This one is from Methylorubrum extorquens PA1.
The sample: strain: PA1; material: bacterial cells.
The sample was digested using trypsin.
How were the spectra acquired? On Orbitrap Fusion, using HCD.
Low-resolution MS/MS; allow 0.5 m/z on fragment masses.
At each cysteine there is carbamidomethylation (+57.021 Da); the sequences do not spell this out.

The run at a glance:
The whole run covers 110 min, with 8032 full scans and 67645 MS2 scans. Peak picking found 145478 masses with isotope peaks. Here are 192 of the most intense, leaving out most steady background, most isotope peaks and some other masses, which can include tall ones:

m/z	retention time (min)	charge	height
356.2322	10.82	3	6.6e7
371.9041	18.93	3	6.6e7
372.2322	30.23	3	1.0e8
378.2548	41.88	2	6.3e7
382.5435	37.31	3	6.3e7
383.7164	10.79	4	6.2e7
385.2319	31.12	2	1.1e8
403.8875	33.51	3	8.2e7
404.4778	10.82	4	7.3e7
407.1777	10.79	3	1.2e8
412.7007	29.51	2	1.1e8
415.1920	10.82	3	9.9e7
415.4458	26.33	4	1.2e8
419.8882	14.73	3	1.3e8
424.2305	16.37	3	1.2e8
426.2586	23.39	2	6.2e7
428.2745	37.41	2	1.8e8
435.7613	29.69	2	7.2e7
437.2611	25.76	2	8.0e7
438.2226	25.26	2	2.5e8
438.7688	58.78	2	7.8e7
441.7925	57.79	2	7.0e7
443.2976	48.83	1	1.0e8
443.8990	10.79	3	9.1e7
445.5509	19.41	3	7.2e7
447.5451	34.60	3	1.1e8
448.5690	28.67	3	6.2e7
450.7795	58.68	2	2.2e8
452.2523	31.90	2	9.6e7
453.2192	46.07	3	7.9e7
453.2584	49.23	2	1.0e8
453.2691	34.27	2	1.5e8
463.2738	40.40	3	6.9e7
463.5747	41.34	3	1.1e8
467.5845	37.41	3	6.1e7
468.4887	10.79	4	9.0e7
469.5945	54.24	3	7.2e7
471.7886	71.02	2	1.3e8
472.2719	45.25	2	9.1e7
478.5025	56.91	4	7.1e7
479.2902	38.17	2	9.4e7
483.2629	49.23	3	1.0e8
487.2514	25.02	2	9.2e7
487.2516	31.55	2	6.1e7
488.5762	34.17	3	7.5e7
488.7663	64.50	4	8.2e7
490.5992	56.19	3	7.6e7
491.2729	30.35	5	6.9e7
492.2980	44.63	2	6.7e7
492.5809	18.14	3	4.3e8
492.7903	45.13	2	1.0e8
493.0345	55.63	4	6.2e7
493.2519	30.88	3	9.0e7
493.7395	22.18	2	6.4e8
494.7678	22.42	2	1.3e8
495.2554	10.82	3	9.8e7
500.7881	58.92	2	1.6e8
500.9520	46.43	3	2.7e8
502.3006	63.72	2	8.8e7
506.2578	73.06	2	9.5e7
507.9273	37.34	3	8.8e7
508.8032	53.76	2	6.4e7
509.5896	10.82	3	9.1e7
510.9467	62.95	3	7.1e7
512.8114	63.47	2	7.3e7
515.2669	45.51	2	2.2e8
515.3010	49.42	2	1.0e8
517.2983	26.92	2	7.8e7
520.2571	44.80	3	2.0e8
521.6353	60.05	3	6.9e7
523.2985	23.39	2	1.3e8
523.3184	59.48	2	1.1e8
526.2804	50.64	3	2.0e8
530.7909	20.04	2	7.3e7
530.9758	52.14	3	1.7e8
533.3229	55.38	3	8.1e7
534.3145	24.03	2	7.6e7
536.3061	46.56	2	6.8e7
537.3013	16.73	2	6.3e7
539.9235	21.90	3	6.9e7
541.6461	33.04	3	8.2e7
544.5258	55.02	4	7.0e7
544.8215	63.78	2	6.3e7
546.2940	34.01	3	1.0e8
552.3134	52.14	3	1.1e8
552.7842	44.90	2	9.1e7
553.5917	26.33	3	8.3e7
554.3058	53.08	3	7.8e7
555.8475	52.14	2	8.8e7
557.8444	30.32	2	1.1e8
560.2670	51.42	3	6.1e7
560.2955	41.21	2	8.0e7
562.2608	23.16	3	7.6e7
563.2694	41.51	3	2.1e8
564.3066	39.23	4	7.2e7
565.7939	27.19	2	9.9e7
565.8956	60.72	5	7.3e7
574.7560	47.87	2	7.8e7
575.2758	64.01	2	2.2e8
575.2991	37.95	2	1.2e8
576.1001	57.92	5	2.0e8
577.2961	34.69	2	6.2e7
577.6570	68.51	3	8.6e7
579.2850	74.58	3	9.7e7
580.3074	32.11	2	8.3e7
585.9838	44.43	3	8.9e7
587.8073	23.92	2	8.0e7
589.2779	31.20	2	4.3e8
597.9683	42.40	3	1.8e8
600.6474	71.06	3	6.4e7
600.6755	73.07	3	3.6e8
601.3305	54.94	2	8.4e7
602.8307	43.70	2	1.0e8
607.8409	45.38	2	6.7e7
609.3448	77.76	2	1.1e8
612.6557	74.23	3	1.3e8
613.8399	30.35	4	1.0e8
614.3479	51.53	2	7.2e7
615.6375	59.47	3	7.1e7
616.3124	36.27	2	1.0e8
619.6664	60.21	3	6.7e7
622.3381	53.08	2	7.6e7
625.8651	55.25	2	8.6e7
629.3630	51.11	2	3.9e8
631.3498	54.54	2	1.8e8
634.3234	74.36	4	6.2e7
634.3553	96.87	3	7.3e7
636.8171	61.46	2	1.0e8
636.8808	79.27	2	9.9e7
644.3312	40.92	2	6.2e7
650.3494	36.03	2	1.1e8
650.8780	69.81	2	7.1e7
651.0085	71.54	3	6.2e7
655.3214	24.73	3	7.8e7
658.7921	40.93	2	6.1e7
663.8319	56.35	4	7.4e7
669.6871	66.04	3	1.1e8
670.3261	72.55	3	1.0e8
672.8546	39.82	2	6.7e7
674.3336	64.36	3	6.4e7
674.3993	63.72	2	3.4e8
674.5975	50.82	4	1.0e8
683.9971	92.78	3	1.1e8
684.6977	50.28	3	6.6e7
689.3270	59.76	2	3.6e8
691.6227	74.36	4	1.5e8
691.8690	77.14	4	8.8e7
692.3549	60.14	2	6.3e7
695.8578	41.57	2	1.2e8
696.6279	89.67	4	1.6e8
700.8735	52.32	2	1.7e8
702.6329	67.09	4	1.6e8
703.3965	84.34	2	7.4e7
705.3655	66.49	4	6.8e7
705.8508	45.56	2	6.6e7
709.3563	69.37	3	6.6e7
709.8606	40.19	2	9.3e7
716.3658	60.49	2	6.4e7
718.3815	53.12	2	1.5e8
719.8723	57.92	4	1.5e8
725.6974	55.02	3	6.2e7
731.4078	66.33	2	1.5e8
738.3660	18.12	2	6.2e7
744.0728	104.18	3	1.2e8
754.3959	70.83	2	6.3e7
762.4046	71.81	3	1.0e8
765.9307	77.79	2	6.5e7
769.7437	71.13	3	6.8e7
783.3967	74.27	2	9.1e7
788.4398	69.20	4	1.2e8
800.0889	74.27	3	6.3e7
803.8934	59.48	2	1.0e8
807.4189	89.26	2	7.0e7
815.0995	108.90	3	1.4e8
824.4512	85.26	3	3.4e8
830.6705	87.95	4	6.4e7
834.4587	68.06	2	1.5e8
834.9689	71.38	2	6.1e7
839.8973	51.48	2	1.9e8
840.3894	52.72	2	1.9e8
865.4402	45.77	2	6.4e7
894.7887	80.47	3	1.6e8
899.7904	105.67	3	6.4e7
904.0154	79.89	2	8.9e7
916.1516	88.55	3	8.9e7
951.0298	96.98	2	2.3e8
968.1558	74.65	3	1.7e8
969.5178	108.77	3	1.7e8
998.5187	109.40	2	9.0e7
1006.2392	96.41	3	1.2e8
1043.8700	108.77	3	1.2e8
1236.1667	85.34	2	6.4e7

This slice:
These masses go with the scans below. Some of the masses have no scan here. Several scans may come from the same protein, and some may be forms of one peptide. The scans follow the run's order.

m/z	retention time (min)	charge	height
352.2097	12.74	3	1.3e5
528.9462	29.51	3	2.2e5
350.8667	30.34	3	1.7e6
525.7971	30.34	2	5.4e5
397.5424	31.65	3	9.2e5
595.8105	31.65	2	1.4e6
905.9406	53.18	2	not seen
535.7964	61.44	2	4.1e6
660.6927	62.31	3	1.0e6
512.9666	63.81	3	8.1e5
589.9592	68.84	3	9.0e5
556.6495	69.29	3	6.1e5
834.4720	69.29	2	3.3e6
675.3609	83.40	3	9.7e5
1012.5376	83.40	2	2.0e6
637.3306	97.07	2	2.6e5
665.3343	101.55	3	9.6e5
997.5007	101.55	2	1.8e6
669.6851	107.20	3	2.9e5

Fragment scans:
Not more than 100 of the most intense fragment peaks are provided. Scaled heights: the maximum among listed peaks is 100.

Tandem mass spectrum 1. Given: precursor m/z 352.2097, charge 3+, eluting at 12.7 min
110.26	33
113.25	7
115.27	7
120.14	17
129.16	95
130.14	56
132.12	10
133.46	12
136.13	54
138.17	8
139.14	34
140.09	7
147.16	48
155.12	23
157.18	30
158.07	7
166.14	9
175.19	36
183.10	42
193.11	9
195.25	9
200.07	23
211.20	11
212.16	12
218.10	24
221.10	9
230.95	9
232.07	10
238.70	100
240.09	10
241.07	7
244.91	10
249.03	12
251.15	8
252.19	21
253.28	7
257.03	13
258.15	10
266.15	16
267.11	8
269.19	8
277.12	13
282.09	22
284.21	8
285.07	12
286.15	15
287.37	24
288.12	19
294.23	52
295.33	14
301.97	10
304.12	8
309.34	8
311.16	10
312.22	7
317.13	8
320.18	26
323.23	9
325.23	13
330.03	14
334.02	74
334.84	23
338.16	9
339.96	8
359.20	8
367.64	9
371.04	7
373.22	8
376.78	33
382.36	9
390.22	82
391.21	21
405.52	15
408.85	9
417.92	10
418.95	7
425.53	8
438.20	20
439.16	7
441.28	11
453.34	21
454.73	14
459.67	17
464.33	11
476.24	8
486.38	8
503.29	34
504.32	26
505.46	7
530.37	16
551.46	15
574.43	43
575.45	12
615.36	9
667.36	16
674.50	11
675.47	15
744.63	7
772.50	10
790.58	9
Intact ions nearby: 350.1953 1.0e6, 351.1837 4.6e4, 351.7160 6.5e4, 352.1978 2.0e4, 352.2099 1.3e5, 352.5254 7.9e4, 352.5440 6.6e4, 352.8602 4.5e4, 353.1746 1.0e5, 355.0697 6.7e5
Rank 1: RHPILGYAK, probability 99%
From: Peptidase M23B (TK0001_5153, A0A2N9AWS1, Methylorubrum extorquens)
Explained peaks: 147.16 [y1 +K], 218.10 [y2 +A], 438.20 [y4 +GY], 551.46 [y5 +L], 294.23 [b2 +RH], 309.34 [b5++ +PIL], 674.50 [b6 +G], 373.22 [b3-H2O], 486.38 [b4-H2O], 129.16 [a1 or y1-H2O], 110.26 [imm H], 136.13 [imm Y], 439.16 [y4 13C]

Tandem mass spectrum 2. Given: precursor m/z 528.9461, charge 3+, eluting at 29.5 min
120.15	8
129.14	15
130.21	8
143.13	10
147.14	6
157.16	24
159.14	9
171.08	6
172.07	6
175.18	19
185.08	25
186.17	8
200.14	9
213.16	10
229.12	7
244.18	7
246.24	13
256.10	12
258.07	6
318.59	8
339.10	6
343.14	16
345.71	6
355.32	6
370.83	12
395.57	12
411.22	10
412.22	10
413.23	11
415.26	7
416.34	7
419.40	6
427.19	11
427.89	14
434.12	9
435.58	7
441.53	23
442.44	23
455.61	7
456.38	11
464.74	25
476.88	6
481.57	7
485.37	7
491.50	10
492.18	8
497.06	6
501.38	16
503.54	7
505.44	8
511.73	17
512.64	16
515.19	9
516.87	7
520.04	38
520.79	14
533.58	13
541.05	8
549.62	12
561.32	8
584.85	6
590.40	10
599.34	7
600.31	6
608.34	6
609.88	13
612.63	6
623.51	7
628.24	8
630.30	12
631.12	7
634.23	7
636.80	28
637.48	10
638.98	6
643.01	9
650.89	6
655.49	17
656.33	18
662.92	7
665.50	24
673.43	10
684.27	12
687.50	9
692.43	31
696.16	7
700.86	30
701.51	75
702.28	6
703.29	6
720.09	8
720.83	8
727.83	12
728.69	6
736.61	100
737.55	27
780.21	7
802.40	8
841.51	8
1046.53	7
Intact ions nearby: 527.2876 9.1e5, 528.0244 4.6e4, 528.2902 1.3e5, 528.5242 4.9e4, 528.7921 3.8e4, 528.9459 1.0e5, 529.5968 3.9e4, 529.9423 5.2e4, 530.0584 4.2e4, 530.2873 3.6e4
Rank 1: IAAAFRDHLTAQDR, probability 95%
From: Phosphoesterase HXTX (BK022_23180, A0A1S1P0Q7, Methylorubrum extorquens)
Explained peaks: 175.18 [y1 +R], 590.40 [y5], 703.29 [y6 +L], 665.50 [y11++], 700.86 [y12++ +A], 736.61 [y13++ +A], 491.50 [y13+++], 185.08 [b2 +IA], 256.10 [b3 +A], 157.16 [a2 or y1-H2O], 630.30 [b6 or y10++], 120.15 [imm F]

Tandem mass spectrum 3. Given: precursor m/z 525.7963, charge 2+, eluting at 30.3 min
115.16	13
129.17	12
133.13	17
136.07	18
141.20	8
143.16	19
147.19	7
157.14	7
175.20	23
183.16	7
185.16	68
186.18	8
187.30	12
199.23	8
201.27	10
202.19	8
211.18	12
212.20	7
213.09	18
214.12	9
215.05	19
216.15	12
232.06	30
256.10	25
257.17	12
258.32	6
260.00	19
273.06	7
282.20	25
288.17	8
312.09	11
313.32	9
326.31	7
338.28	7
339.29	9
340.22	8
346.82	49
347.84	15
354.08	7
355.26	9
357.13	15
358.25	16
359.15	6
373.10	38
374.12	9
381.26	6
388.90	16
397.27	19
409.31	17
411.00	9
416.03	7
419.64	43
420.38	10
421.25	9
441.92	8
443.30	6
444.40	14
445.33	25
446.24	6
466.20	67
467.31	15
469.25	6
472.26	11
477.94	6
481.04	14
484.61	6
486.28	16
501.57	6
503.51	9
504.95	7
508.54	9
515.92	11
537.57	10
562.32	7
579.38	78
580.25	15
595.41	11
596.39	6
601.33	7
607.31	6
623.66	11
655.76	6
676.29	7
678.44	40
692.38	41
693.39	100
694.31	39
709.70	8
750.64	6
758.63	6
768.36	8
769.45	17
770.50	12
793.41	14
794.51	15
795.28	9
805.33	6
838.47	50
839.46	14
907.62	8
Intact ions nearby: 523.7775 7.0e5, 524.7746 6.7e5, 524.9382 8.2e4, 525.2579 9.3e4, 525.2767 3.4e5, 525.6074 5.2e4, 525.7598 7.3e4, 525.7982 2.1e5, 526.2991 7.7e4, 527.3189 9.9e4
Rank 1: LVCVLGPHR, probability 99%
From: Protein-L-isoaspartate O-methyltransferase (KEC54_26855, A0AAX3WEX1, Methylorubrum extorquens)
Explained peaks: 175.20 [y1 +R], 312.09 [y2 +H], 409.31 [y3 +P], 466.20 [y4 +G], 579.38 [y5 +L], 678.44 [y6 +V], 838.47 [y7 +C], 419.64 [y7++], 469.25 [y8++ +V], 213.09 [b2 +LV], 373.10 [b3 +C], 472.26 [b4 +V], 157.14 [y1-H2O], 562.32 [y5-NH3], 355.26 [b3-H2O], 185.16 [a2], 374.12 [b3 13C], 467.31 [y4 13C], 580.25 [y5 13C], 839.46 [y7 13C]

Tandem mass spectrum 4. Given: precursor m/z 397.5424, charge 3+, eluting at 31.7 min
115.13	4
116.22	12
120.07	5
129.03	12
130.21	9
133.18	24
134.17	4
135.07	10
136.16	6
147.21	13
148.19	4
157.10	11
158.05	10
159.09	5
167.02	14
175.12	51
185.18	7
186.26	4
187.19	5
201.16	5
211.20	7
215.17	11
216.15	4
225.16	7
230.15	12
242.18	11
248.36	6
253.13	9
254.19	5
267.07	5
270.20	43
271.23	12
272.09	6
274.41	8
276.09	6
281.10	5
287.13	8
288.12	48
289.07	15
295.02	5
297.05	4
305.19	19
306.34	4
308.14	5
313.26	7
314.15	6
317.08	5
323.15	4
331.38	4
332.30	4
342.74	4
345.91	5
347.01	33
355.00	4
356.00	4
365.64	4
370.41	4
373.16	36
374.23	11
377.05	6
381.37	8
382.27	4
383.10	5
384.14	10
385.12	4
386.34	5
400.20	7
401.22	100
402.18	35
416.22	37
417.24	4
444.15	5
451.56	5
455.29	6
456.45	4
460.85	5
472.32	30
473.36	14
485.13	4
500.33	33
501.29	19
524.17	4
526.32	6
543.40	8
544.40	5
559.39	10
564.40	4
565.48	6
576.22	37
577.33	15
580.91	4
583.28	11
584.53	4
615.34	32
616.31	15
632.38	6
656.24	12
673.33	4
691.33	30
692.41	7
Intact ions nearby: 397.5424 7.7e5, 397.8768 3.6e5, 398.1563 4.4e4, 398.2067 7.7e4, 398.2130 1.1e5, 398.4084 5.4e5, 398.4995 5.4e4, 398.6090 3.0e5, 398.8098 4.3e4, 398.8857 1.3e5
Rank 1: RLMVDCQLR, probability 99%
From: Protein-L-isoaspartate O-methyltransferase (KEC54_26855, A0AAX3WEX1, Methylorubrum extorquens)
Explained peaks: 175.12 [y1 +R], 288.12 [y2 +L], 416.22 [y3 +Q], 576.22 [y4 +C], 691.33 [y5 +D], 270.20 [b2 +RL], 401.22 [b3 +M], 500.33 [b4 +V], 615.34 [b5 +D], 157.10 [y1-H2O], 253.13 [b2-NH3], 129.03 [a1], 373.16 [a3], 402.18 [b3 13C], 417.24 [y3 13C], 577.33 [y4 13C], 616.31 [b5 13C], 692.41 [y5 13C]

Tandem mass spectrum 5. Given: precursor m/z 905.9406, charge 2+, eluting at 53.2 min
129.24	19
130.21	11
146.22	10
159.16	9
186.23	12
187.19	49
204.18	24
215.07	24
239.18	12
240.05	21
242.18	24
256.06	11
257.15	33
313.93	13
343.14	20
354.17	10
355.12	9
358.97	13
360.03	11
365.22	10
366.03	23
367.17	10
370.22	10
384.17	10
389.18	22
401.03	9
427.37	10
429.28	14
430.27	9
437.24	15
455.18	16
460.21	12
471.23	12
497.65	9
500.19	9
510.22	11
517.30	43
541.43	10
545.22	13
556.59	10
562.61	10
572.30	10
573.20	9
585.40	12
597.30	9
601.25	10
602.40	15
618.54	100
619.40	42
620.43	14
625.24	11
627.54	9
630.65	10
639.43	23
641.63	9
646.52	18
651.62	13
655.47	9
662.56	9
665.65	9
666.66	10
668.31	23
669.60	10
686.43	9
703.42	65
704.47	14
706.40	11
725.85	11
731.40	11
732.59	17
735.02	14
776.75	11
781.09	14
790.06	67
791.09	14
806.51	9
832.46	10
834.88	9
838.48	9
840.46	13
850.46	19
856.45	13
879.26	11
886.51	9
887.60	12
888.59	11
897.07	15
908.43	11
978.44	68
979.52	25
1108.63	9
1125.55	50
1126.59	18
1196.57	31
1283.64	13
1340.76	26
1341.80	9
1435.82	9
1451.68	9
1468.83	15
Rank 1: TLQQGSAFAGFGEGAGQGK, probability 99%
From: Peptidase M23B (TK0001_5153, A0A2N9AWS1, Methylorubrum extorquens)
Explained peaks: 204.18 [y2 +GK], 389.18 [y4 +GQ], 460.21 [y5 +A], 517.30 [y6 +G], 703.42 [y8 +GE], 850.46 [y9 +F], 978.44 [y11 +AG], 1125.55 [y12 +F], 1196.57 [y13 +A], 1283.64 [y14 +S], 1340.76 [y15 +G], 1468.83 [y16 +Q], 735.02 [y16++], 215.07 [b2 +TL], 343.14 [b3 +Q], 471.23 [b4 +Q], 686.43 [b7 +GSA], 1108.63 [b11], 832.46 [y9-H2O], 790.06 [y17-H2O++], 510.22 [b5-H2O], 597.30 [b6-H2O], 668.31 [b7-H2O], 886.51 [b9-H2O], 187.19 [a2], 1451.68 [y16-NH3 or a16], 897.07 [prec-H2O++], 704.47 [y8 13C], 979.52 [y11 13C], 1126.59 [y12 13C], 1341.80 [y15 13C]

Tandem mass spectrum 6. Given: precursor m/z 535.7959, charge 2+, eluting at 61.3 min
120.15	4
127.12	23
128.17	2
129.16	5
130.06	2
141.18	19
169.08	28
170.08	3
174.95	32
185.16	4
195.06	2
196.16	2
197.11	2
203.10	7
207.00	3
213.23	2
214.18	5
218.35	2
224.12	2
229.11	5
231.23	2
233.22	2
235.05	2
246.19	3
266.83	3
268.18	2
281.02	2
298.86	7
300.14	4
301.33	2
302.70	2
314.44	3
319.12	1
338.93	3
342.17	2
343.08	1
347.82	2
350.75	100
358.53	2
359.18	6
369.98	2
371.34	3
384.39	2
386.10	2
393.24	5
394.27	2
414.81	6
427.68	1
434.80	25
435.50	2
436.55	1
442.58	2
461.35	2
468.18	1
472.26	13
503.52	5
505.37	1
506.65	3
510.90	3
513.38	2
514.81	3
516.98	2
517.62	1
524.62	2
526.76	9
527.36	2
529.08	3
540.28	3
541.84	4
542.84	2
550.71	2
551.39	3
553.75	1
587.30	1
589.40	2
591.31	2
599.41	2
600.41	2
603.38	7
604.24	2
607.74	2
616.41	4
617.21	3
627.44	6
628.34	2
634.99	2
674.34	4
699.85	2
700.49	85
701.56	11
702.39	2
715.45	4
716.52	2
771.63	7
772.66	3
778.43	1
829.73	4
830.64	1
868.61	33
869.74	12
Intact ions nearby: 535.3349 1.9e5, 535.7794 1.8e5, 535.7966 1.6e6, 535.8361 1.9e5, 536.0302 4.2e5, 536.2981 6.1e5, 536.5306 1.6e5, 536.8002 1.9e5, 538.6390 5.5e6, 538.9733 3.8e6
Rank 1: AMPAPMLLAR, probability 99%
From: Protein-L-isoaspartate O-methyltransferase (KEC54_26855, A0AAX3WEX1, Methylorubrum extorquens)
Explained peaks: 246.19 [y2 +AR], 359.18 [y3 +L], 472.26 [y4 +L], 603.38 [y5 +M], 700.49 [y6 +P], 350.75 [y6++], 868.61 [y8 +PA], 434.80 [y8++], 203.10 [b2 +AM], 300.14 [b3 +P], 229.11 [y2-NH3], 185.16 [b2-H2O], 174.95 [y1 or a2], 526.76 [prec-H2O++], 604.24 [y5 13C], 701.56 [y6 13C], 869.74 [y8 13C]

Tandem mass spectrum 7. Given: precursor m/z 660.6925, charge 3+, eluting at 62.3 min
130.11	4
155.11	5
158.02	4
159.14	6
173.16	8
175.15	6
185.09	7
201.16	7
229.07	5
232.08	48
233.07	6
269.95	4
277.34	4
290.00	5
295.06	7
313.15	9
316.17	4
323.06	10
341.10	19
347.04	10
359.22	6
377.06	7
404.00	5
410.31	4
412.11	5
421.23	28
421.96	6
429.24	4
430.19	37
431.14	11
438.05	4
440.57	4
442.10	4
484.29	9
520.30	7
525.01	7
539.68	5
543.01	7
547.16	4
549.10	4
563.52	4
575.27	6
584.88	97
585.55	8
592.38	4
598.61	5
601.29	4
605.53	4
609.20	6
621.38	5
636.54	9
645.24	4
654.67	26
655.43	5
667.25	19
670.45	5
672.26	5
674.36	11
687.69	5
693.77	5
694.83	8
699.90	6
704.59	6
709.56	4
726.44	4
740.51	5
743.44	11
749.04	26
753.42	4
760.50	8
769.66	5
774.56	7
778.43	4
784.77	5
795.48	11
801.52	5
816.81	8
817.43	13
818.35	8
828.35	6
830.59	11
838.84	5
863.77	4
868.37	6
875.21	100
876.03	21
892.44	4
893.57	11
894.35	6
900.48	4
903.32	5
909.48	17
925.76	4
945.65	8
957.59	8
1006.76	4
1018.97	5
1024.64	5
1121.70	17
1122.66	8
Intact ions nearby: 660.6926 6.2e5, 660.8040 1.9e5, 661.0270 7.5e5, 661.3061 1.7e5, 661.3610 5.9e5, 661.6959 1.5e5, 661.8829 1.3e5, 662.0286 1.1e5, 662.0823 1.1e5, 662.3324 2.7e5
Rank 1: VEVRPQALLDQLRDDGR, probability 99%
From: Protein-L-isoaspartate O-methyltransferase (KEC54_26855, A0AAX3WEX1, Methylorubrum extorquens)
Explained peaks: 175.15 [y1 +R], 232.08 [y2 +G], 347.04 [y3 +D], 430.19 [y7++], 636.54 [y11++], 749.04 [y13++ +PQ], 584.88 [y15+++ +VR], 229.07 [b2 +VE], 484.29 [b4 +VR], 893.57 [b8], 1121.70 [b10 +LD], 817.43 [b14++], 875.21 [b15++ +D], 201.16 [a2], 654.67 [prec-H2O+++], 1122.66 [b10 13C]

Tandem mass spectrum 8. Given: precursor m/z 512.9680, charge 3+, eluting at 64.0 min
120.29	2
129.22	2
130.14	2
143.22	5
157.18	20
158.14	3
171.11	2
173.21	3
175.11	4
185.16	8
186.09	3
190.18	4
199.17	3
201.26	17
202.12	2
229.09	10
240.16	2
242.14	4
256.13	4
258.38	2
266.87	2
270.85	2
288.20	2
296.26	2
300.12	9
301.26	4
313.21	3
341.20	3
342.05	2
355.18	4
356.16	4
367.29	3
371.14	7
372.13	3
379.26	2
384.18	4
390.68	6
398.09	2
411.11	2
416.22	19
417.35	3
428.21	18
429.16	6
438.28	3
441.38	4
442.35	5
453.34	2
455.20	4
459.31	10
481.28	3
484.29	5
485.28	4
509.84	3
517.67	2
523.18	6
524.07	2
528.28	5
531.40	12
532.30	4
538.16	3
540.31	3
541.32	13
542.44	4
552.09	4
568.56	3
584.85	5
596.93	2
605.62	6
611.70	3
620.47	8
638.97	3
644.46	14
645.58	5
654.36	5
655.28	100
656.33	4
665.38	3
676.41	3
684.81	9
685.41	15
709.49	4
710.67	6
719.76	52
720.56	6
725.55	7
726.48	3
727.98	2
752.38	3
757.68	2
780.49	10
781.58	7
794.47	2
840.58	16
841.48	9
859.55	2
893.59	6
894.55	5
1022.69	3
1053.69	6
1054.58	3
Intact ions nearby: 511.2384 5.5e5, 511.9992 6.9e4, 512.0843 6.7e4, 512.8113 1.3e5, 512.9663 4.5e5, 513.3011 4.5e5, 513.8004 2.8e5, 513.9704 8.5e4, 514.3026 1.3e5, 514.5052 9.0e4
Relative to scan 7, the neutral mass is about 443.17 Da lighter. The peaks in common include scan 7's b2, b4, b8 and y1.
Rank 1: VEVRPQALLDQLR, probability 99%
From: Protein-L-isoaspartate O-methyltransferase (KEC54_26855, A0AAX3WEX1, Methylorubrum extorquens)
Explained peaks: 175.11 [y1 +R], 288.20 [y2 +L], 416.22 [y3 +Q], 531.40 [y4 +D], 644.46 [y5 +L], 1053.69 [y9], 655.28 [y11++ +VR], 719.76 [y12++ +E], 229.09 [b2 +VE], 484.29 [b4 +VR], 709.49 [b6 +PQ], 780.49 [b7 +A], 893.59 [b8 +L], 157.18 [y1-H2O], 201.26 [a2], 300.12 [a3], 417.35 [y3 13C], 532.30 [y4 13C], 645.58 [y5 13C], 894.55 [b8 13C], 1054.58 [y9 13C]

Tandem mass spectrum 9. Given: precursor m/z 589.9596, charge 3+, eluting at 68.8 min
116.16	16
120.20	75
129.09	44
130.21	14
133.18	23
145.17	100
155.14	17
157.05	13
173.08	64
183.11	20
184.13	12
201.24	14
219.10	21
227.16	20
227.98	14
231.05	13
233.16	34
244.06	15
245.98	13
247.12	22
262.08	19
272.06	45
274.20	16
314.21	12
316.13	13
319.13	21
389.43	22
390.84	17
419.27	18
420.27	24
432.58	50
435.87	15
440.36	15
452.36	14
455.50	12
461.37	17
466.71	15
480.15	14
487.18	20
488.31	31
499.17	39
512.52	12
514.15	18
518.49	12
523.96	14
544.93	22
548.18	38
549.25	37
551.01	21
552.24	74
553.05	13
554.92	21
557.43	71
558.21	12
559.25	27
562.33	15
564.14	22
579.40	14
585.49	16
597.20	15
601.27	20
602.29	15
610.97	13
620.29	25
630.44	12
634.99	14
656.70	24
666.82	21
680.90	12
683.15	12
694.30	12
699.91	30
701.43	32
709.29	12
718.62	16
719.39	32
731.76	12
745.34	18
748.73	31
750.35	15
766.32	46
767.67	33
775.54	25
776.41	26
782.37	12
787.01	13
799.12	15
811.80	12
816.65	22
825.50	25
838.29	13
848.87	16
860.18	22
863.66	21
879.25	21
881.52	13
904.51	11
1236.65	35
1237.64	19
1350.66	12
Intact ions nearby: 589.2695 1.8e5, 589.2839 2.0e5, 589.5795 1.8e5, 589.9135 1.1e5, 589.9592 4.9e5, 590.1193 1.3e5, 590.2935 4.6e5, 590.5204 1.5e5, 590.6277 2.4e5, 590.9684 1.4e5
Rank 1: unknown

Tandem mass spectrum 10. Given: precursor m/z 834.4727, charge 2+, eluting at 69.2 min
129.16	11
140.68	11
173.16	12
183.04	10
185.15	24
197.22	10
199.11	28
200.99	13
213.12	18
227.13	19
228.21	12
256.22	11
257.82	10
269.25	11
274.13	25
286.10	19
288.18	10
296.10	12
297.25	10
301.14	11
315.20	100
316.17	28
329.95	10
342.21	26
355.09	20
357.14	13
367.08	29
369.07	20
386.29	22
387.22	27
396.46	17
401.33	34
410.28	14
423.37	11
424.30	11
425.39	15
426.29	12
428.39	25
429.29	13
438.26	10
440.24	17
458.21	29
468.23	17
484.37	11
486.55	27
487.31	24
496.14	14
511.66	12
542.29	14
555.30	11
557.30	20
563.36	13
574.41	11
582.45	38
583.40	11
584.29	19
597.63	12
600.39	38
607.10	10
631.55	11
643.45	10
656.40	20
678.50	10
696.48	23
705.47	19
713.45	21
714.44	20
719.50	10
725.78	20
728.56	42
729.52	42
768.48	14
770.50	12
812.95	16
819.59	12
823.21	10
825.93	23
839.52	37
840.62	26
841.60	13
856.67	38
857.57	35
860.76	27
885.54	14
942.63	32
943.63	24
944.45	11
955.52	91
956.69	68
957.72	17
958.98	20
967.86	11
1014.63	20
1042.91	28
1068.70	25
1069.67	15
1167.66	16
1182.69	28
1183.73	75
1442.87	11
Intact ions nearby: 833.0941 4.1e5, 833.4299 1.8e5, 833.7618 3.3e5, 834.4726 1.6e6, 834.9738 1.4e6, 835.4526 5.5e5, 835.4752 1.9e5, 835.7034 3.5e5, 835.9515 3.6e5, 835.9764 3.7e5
Rank 1: LGDTVNLVQGALTAPAK, probability 99%
From: Protein-L-isoaspartate O-methyltransferase (KEC54_26855, A0AAX3WEX1, Methylorubrum extorquens)
Explained peaks: 315.20 [y3 +PAK], 386.29 [y4 +A], 728.56 [y8], 856.67 [y9 +Q], 955.52 [y10 +V], 1182.69 [y12 +NL], 286.10 [b3 +LGD], 387.22 [b4 +T], 713.45 [b7 +VNL], 129.16 [y1-H2O], 839.52 [y9-NH3], 468.23 [b5-H2O], 696.48 [b7-NH3], 582.45 [b6-H2O or y6-H2O], 600.39 [y6 or b6], 1068.70 [y11 or b11], 956.69 [y10 13C]

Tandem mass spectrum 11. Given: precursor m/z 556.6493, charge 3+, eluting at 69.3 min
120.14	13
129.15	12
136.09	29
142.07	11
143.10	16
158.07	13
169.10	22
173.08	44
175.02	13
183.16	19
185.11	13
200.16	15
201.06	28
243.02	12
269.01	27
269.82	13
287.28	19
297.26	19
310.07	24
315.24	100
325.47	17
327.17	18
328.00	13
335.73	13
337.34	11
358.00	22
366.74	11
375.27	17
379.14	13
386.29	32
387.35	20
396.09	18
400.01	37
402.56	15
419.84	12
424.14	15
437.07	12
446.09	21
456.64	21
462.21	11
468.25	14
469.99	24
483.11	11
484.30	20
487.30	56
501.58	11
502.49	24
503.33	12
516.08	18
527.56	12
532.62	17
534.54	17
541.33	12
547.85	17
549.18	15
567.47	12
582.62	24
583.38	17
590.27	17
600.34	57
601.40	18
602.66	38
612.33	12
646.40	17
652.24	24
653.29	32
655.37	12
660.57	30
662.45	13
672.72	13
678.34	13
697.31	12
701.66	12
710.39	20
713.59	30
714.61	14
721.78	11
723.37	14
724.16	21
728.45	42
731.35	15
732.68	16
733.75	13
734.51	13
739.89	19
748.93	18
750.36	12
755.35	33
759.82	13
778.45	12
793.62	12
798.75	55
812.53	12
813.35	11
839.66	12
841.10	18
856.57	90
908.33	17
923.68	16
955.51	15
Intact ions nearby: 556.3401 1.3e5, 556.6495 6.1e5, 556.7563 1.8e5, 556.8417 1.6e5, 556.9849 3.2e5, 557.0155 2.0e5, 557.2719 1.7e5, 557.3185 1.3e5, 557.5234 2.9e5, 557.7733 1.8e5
Same neutral mass as scan 10, in a different charge state and at about the same time. The peaks in common include scan 10's y3, y4, y8, y9 and y10.
Rank 1: LGDTVNLVQGALTAPAK, probability 99%
From: Protein-L-isoaspartate O-methyltransferase (KEC54_26855, A0AAX3WEX1, Methylorubrum extorquens)
Explained peaks: 315.24 [y3 +PAK], 386.29 [y4 +A], 487.30 [y5 +T], 728.45 [y8 +GAL], 856.57 [y9 +Q], 955.51 [y10 +V], 812.53 [b8], 129.15 [y1-H2O], 200.16 [y2-H2O], 297.26 [y3-H2O], 468.25 [b5-H2O], 600.34 [b6 or y6]

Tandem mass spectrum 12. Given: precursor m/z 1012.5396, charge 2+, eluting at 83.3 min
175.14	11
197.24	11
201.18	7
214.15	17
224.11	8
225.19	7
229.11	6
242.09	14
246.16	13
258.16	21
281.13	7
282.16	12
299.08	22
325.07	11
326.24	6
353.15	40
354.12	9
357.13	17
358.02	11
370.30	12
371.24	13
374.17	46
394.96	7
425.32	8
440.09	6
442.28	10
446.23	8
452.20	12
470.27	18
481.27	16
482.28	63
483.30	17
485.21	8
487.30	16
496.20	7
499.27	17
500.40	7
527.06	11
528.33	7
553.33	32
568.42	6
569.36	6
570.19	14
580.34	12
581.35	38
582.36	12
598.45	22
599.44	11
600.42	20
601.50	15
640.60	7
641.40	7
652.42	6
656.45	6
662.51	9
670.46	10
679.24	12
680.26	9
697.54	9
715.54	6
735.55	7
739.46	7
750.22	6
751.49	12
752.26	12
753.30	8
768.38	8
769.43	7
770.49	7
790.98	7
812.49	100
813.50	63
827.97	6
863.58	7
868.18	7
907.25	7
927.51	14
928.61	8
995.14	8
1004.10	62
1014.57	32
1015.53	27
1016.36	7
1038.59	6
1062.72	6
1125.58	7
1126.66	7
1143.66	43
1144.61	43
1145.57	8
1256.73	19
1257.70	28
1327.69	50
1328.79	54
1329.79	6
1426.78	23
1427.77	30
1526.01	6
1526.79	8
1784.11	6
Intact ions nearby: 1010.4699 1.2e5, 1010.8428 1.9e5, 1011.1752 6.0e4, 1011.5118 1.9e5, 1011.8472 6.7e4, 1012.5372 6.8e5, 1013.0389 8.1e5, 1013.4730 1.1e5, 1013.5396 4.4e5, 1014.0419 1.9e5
Rank 1: QLGAEVVALESDPDLIGAAR, probability 99%
From: Protein-L-isoaspartate O-methyltransferase (KEC54_26855, A0AAX3WEX1, Methylorubrum extorquens)
Explained peaks: 175.14 [y1 +R], 246.16 [y2 +A], 374.17 [y4 +GA], 487.30 [y5 +I], 600.42 [y6 +L], 715.54 [y7 +D], 812.49 [y8 +P], 927.51 [y9 +D], 1014.57 [y10 +S], 1143.66 [y11 +E], 1256.73 [y12 +L], 1327.69 [y13 +A], 1426.78 [y14 +V], 827.97 [y16++ +EV], 242.09 [b2 +QL], 370.30 [b4 +GA], 499.27 [b5 +E], 598.45 [b6 +V], 697.54 [b7 +V], 768.38 [b8 +A], 229.11 [y2-NH3], 357.13 [y4-NH3], 470.27 [y5-NH3], 1125.58 [y11-H2O], 224.11 [b2-H2O], 281.13 [b3-H2O], 282.16 [b3-NH3], 353.15 [b4-NH3], 481.27 [b5-H2O], 482.28 [b5-NH3], 580.34 [b6-H2O], 581.35 [b6-NH3], 751.49 [b8-NH3], 214.15 [a2], 354.12 [b4-NH3 13C], 483.30 [b5-NH3 13C], 500.40 [b5 13C], 599.44 [b6 13C], 813.50 [y8 13C], 928.61 [y9 13C]

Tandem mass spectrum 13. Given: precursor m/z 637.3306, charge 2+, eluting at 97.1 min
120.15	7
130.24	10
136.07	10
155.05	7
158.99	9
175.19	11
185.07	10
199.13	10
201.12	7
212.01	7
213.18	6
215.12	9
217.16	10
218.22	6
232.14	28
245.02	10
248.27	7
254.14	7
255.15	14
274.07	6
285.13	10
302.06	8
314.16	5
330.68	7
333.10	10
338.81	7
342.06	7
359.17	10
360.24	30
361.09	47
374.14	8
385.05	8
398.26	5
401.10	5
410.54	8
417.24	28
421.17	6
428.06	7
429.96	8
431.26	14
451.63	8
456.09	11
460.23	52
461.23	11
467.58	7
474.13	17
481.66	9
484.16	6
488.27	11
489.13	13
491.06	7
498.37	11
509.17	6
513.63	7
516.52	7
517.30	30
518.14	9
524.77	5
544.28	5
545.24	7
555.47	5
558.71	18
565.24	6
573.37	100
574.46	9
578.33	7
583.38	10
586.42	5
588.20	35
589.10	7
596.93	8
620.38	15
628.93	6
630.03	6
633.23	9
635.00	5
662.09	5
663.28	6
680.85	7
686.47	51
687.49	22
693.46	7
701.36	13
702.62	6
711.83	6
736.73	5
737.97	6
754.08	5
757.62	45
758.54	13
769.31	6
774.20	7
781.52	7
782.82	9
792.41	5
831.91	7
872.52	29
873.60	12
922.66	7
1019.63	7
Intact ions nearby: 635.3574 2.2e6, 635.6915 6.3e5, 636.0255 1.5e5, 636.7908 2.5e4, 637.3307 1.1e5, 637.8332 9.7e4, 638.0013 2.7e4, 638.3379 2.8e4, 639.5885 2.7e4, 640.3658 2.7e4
Rank 1: [Carbamyl]-GGPFDAILVEGR, probability 90%
From: Protein-L-isoaspartate O-methyltransferase (KEC54_26855, A0AAX3WEX1, Methylorubrum extorquens)
Explained peaks: 175.19 [y1 +R], 232.14 [y2 +G], 361.09 [y3 +E], 460.23 [y4 +V], 573.37 [y5 +L], 686.47 [y6 +I], 757.62 [y7 +A], 872.52 [y8 +D], 1019.63 [y9 +F], 255.15 [b3 +[Carbamyl]-GGP], 517.30 [b5 +FD], 588.20 [b6 +A], 701.36 [b7 +I], 215.12 [y2-NH3], 130.24 [a2], 374.14 [a4], 120.15 [imm F], 461.23 [y4 13C], 518.14 [b5 13C], 574.46 [y5 13C], 589.10 [b6 13C], 687.49 [y6 13C], 758.54 [y7 13C], 873.60 [y8 13C]

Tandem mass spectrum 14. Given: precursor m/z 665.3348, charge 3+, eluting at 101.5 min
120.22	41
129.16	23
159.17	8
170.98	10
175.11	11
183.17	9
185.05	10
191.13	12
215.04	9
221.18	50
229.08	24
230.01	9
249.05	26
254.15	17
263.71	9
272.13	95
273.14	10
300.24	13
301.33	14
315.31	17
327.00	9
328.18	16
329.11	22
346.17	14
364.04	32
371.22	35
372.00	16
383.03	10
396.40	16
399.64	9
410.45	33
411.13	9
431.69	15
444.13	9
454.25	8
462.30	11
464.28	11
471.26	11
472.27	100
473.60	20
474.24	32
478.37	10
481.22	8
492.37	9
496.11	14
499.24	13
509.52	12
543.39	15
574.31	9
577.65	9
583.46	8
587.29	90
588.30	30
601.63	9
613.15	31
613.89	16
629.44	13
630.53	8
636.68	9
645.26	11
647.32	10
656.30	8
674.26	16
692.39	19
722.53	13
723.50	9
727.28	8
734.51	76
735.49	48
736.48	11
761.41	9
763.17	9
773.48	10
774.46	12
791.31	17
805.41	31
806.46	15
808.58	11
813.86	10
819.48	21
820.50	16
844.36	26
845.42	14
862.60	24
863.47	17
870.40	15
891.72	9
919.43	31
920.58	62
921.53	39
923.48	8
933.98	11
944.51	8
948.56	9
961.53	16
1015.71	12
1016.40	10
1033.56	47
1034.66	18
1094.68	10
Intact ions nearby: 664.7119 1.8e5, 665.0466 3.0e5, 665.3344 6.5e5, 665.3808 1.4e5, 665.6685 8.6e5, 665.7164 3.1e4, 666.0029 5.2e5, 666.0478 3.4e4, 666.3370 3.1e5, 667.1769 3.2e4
Rank 1: TFDVNDVAVLDAFDTVPR, probability 99%
From: Protein-L-isoaspartate O-methyltransferase (KEC54_26855, A0AAX3WEX1, Methylorubrum extorquens)
Explained peaks: 175.11 [y1 +R], 272.13 [y2 +P], 371.22 [y3 +V], 472.27 [y4 +T], 587.29 [y5 +D], 734.51 [y6 +F], 805.41 [y7 +A], 920.58 [y8 +D], 1033.56 [y9 +L], 249.05 [b2 +TF], 364.04 [b3 +D], 791.31 [b7], 961.53 [b9 +AV], 481.22 [b9++], 254.15 [y2-H2O], 454.25 [y4-H2O], 346.17 [b3-H2O], 674.26 [b6-H2O], 844.36 [b8-H2O], 221.18 [a2], 120.22 [imm F], 588.30 [y5 13C], 806.46 [y7 13C], 845.42 [b8-H2O 13C], 921.53 [y8 13C], 1034.66 [y9 13C]

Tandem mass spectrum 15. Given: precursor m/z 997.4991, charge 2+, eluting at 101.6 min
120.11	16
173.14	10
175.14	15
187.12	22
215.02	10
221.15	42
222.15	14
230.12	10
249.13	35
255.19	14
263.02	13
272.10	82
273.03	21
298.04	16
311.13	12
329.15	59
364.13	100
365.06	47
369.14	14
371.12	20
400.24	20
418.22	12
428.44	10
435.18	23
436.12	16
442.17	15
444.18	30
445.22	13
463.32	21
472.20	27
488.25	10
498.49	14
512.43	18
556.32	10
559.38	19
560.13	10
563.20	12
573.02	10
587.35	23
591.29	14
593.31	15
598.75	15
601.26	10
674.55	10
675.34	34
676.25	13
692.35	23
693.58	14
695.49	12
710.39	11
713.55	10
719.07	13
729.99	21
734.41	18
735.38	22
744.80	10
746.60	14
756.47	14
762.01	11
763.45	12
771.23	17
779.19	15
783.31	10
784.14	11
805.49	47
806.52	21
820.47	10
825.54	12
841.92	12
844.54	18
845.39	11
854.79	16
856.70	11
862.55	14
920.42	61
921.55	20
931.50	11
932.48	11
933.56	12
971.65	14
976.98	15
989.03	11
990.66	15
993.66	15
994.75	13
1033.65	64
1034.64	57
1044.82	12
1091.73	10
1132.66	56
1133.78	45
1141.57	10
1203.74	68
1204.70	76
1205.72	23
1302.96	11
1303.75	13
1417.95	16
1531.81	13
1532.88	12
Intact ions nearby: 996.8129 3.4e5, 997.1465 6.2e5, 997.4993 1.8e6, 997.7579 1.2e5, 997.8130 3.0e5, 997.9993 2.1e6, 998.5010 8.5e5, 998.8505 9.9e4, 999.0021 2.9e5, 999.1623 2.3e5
The same neutral mass as scan 14, in a different charge state and at about the same time. The peaks in common include that scan's y2, y3, y4, y5, y6, y7, y8 and y9.
Rank 1: TFDVNDVAVLDAFDTVPR, probability 99%
From: Protein-L-isoaspartate O-methyltransferase (KEC54_26855, A0AAX3WEX1, Methylorubrum extorquens)
Explained peaks: 175.14 [y1 +R], 272.10 [y2 +P], 371.12 [y3 +V], 472.20 [y4 +T], 587.35 [y5 +D], 734.41 [y6 +F], 805.49 [y7 +A], 920.42 [y8 +D], 1033.65 [y9 +L], 1132.66 [y10 +V], 1203.74 [y11 +A], 1531.81 [y14 +NDV], 249.13 [b2 +TF], 364.13 [b3 +D], 463.32 [b4 +V], 692.35 [b6 +ND], 862.55 [b8 +VA], 255.19 [y2-NH3], 559.38 [b5-H2O], 675.34 [b6-NH3], 221.15 [a2], 435.18 [a4], 763.45 [a7], 120.11 [imm F], 676.25 [b6-NH3 13C], 806.52 [y7 13C], 921.55 [y8 13C], 1133.78 [y10 13C], 1532.88 [y14 13C]

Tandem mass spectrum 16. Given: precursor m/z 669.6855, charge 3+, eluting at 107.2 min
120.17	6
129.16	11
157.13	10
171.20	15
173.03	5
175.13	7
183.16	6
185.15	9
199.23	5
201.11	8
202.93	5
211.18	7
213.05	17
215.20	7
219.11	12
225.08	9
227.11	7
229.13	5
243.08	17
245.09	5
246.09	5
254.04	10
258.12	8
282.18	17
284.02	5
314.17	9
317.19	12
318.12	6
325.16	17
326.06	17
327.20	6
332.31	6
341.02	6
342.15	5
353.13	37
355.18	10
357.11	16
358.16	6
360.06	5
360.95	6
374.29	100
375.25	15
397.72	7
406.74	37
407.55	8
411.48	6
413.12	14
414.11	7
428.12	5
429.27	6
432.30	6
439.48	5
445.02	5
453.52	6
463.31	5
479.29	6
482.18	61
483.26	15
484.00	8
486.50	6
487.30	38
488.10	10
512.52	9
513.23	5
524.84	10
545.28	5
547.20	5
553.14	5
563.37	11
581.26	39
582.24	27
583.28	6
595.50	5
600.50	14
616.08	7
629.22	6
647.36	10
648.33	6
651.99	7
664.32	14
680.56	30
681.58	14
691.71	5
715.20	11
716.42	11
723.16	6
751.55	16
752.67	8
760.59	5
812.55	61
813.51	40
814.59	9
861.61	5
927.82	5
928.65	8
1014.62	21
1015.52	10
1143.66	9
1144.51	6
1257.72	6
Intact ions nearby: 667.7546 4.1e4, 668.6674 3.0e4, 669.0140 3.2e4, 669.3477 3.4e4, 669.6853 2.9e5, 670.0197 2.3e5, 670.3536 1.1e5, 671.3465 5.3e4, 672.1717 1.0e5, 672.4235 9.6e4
Against scan 12, the neutral mass is about 17.03 Da lighter. Recurring here: scan 12's y1, y4, y5, y6, y8, y10 and y11. Moved by the same mass: that scan's b2 to 225.08, b4 to 353.13, b5 to 482.18, b6 to 581.26, b7 to 680.56.
Rank 1: [Gln->pyro-Glu]-QLGAEVVALESDPDLIGAAR, probability 99%
From: Protein-L-isoaspartate O-methyltransferase (KEC54_26855, A0AAX3WEX1, Methylorubrum extorquens)
Explained peaks: 175.13 [y1 +R], 317.19 [y3 +AA], 374.29 [y4 +G], 487.30 [y5 +I], 600.50 [y6 +L], 812.55 [y8 +PD], 406.74 [y8++], 1014.62 [y10 +SD], 1143.66 [y11 +E], 225.08 [b2 +[Gln->pyro-Glu]-QL], 282.18 [b3 +G], 353.13 [b4 +A], 482.18 [b5 +E], 581.26 [b6 +V], 680.56 [b7 +V], 751.55 [b8 +A], 157.13 [y1-H2O], 325.16 [a4], 563.37 [b6-H2O or y11-H2O++], 375.25 [y4 13C], 483.26 [b5 13C], 681.58 [b7 13C], 752.67 [b8 13C], 813.51 [y8 13C], 1015.52 [y10 13C], 1144.51 [y11 13C]

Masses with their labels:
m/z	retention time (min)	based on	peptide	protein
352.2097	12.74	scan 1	RHPILGYAK	Peptidase M23B (A0A2N9AWS1)
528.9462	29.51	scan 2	IAAAFRDHLTAQDR	Phosphoesterase HXTX (A0A1S1P0Q7)
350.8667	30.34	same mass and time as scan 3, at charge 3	LVCVLGPHR	Protein-L-isoaspartate O-methyltransferase (A0AAX3WEX1)
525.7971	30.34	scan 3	LVCVLGPHR	Protein-L-isoaspartate O-methyltransferase (A0AAX3WEX1)
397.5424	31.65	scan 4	RLMVDCQLR	Protein-L-isoaspartate O-methyltransferase (A0AAX3WEX1)
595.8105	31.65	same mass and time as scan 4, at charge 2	RLMVDCQLR	Protein-L-isoaspartate O-methyltransferase (A0AAX3WEX1)
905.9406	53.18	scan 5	TLQQGSAFAGFGEGAGQGK	Peptidase M23B (A0A2N9AWS1)
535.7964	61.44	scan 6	AMPAPMLLAR	Protein-L-isoaspartate O-methyltransferase (A0AAX3WEX1)
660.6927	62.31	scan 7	VEVRPQALLDQLRDDGR	Protein-L-isoaspartate O-methyltransferase (A0AAX3WEX1)
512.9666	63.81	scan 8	VEVRPQALLDQLR	Protein-L-isoaspartate O-methyltransferase (A0AAX3WEX1)
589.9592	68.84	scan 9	unknown	-
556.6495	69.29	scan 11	LGDTVNLVQGALTAPAK	Protein-L-isoaspartate O-methyltransferase (A0AAX3WEX1)
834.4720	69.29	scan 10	LGDTVNLVQGALTAPAK	Protein-L-isoaspartate O-methyltransferase (A0AAX3WEX1)
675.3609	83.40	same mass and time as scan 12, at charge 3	QLGAEVVALESDPDLIGAAR	Protein-L-isoaspartate O-methyltransferase (A0AAX3WEX1)
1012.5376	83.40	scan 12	QLGAEVVALESDPDLIGAAR	Protein-L-isoaspartate O-methyltransferase (A0AAX3WEX1)
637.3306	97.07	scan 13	[Carbamyl]-GGPFDAILVEGR	Protein-L-isoaspartate O-methyltransferase (A0AAX3WEX1)
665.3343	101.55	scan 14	TFDVNDVAVLDAFDTVPR	Protein-L-isoaspartate O-methyltransferase (A0AAX3WEX1)
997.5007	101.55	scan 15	TFDVNDVAVLDAFDTVPR	Protein-L-isoaspartate O-methyltransferase (A0AAX3WEX1)
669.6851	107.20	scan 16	[Gln->pyro-Glu]-QLGAEVVALESDPDLIGAAR	Protein-L-isoaspartate O-methyltransferase (A0AAX3WEX1)

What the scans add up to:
- Scans 1 and 5: 2 peptides of Peptidase M23B (TK0001_5153, A0A2N9AWS1, Methylorubrum extorquens). These scans cover residues 247-265 and 546-554 of its 697 residues.
- Scans 3, 4, 6, 7, 8, 10, 11, 12, 13, 14, 15 and 16: 9 peptides of Protein-L-isoaspartate O-methyltransferase (KEC54_26855, A0AAX3WEX1, Methylorubrum extorquens). These scans cover residues 9-35, 64-73, 102-121 and 124-178 of its 216 residues.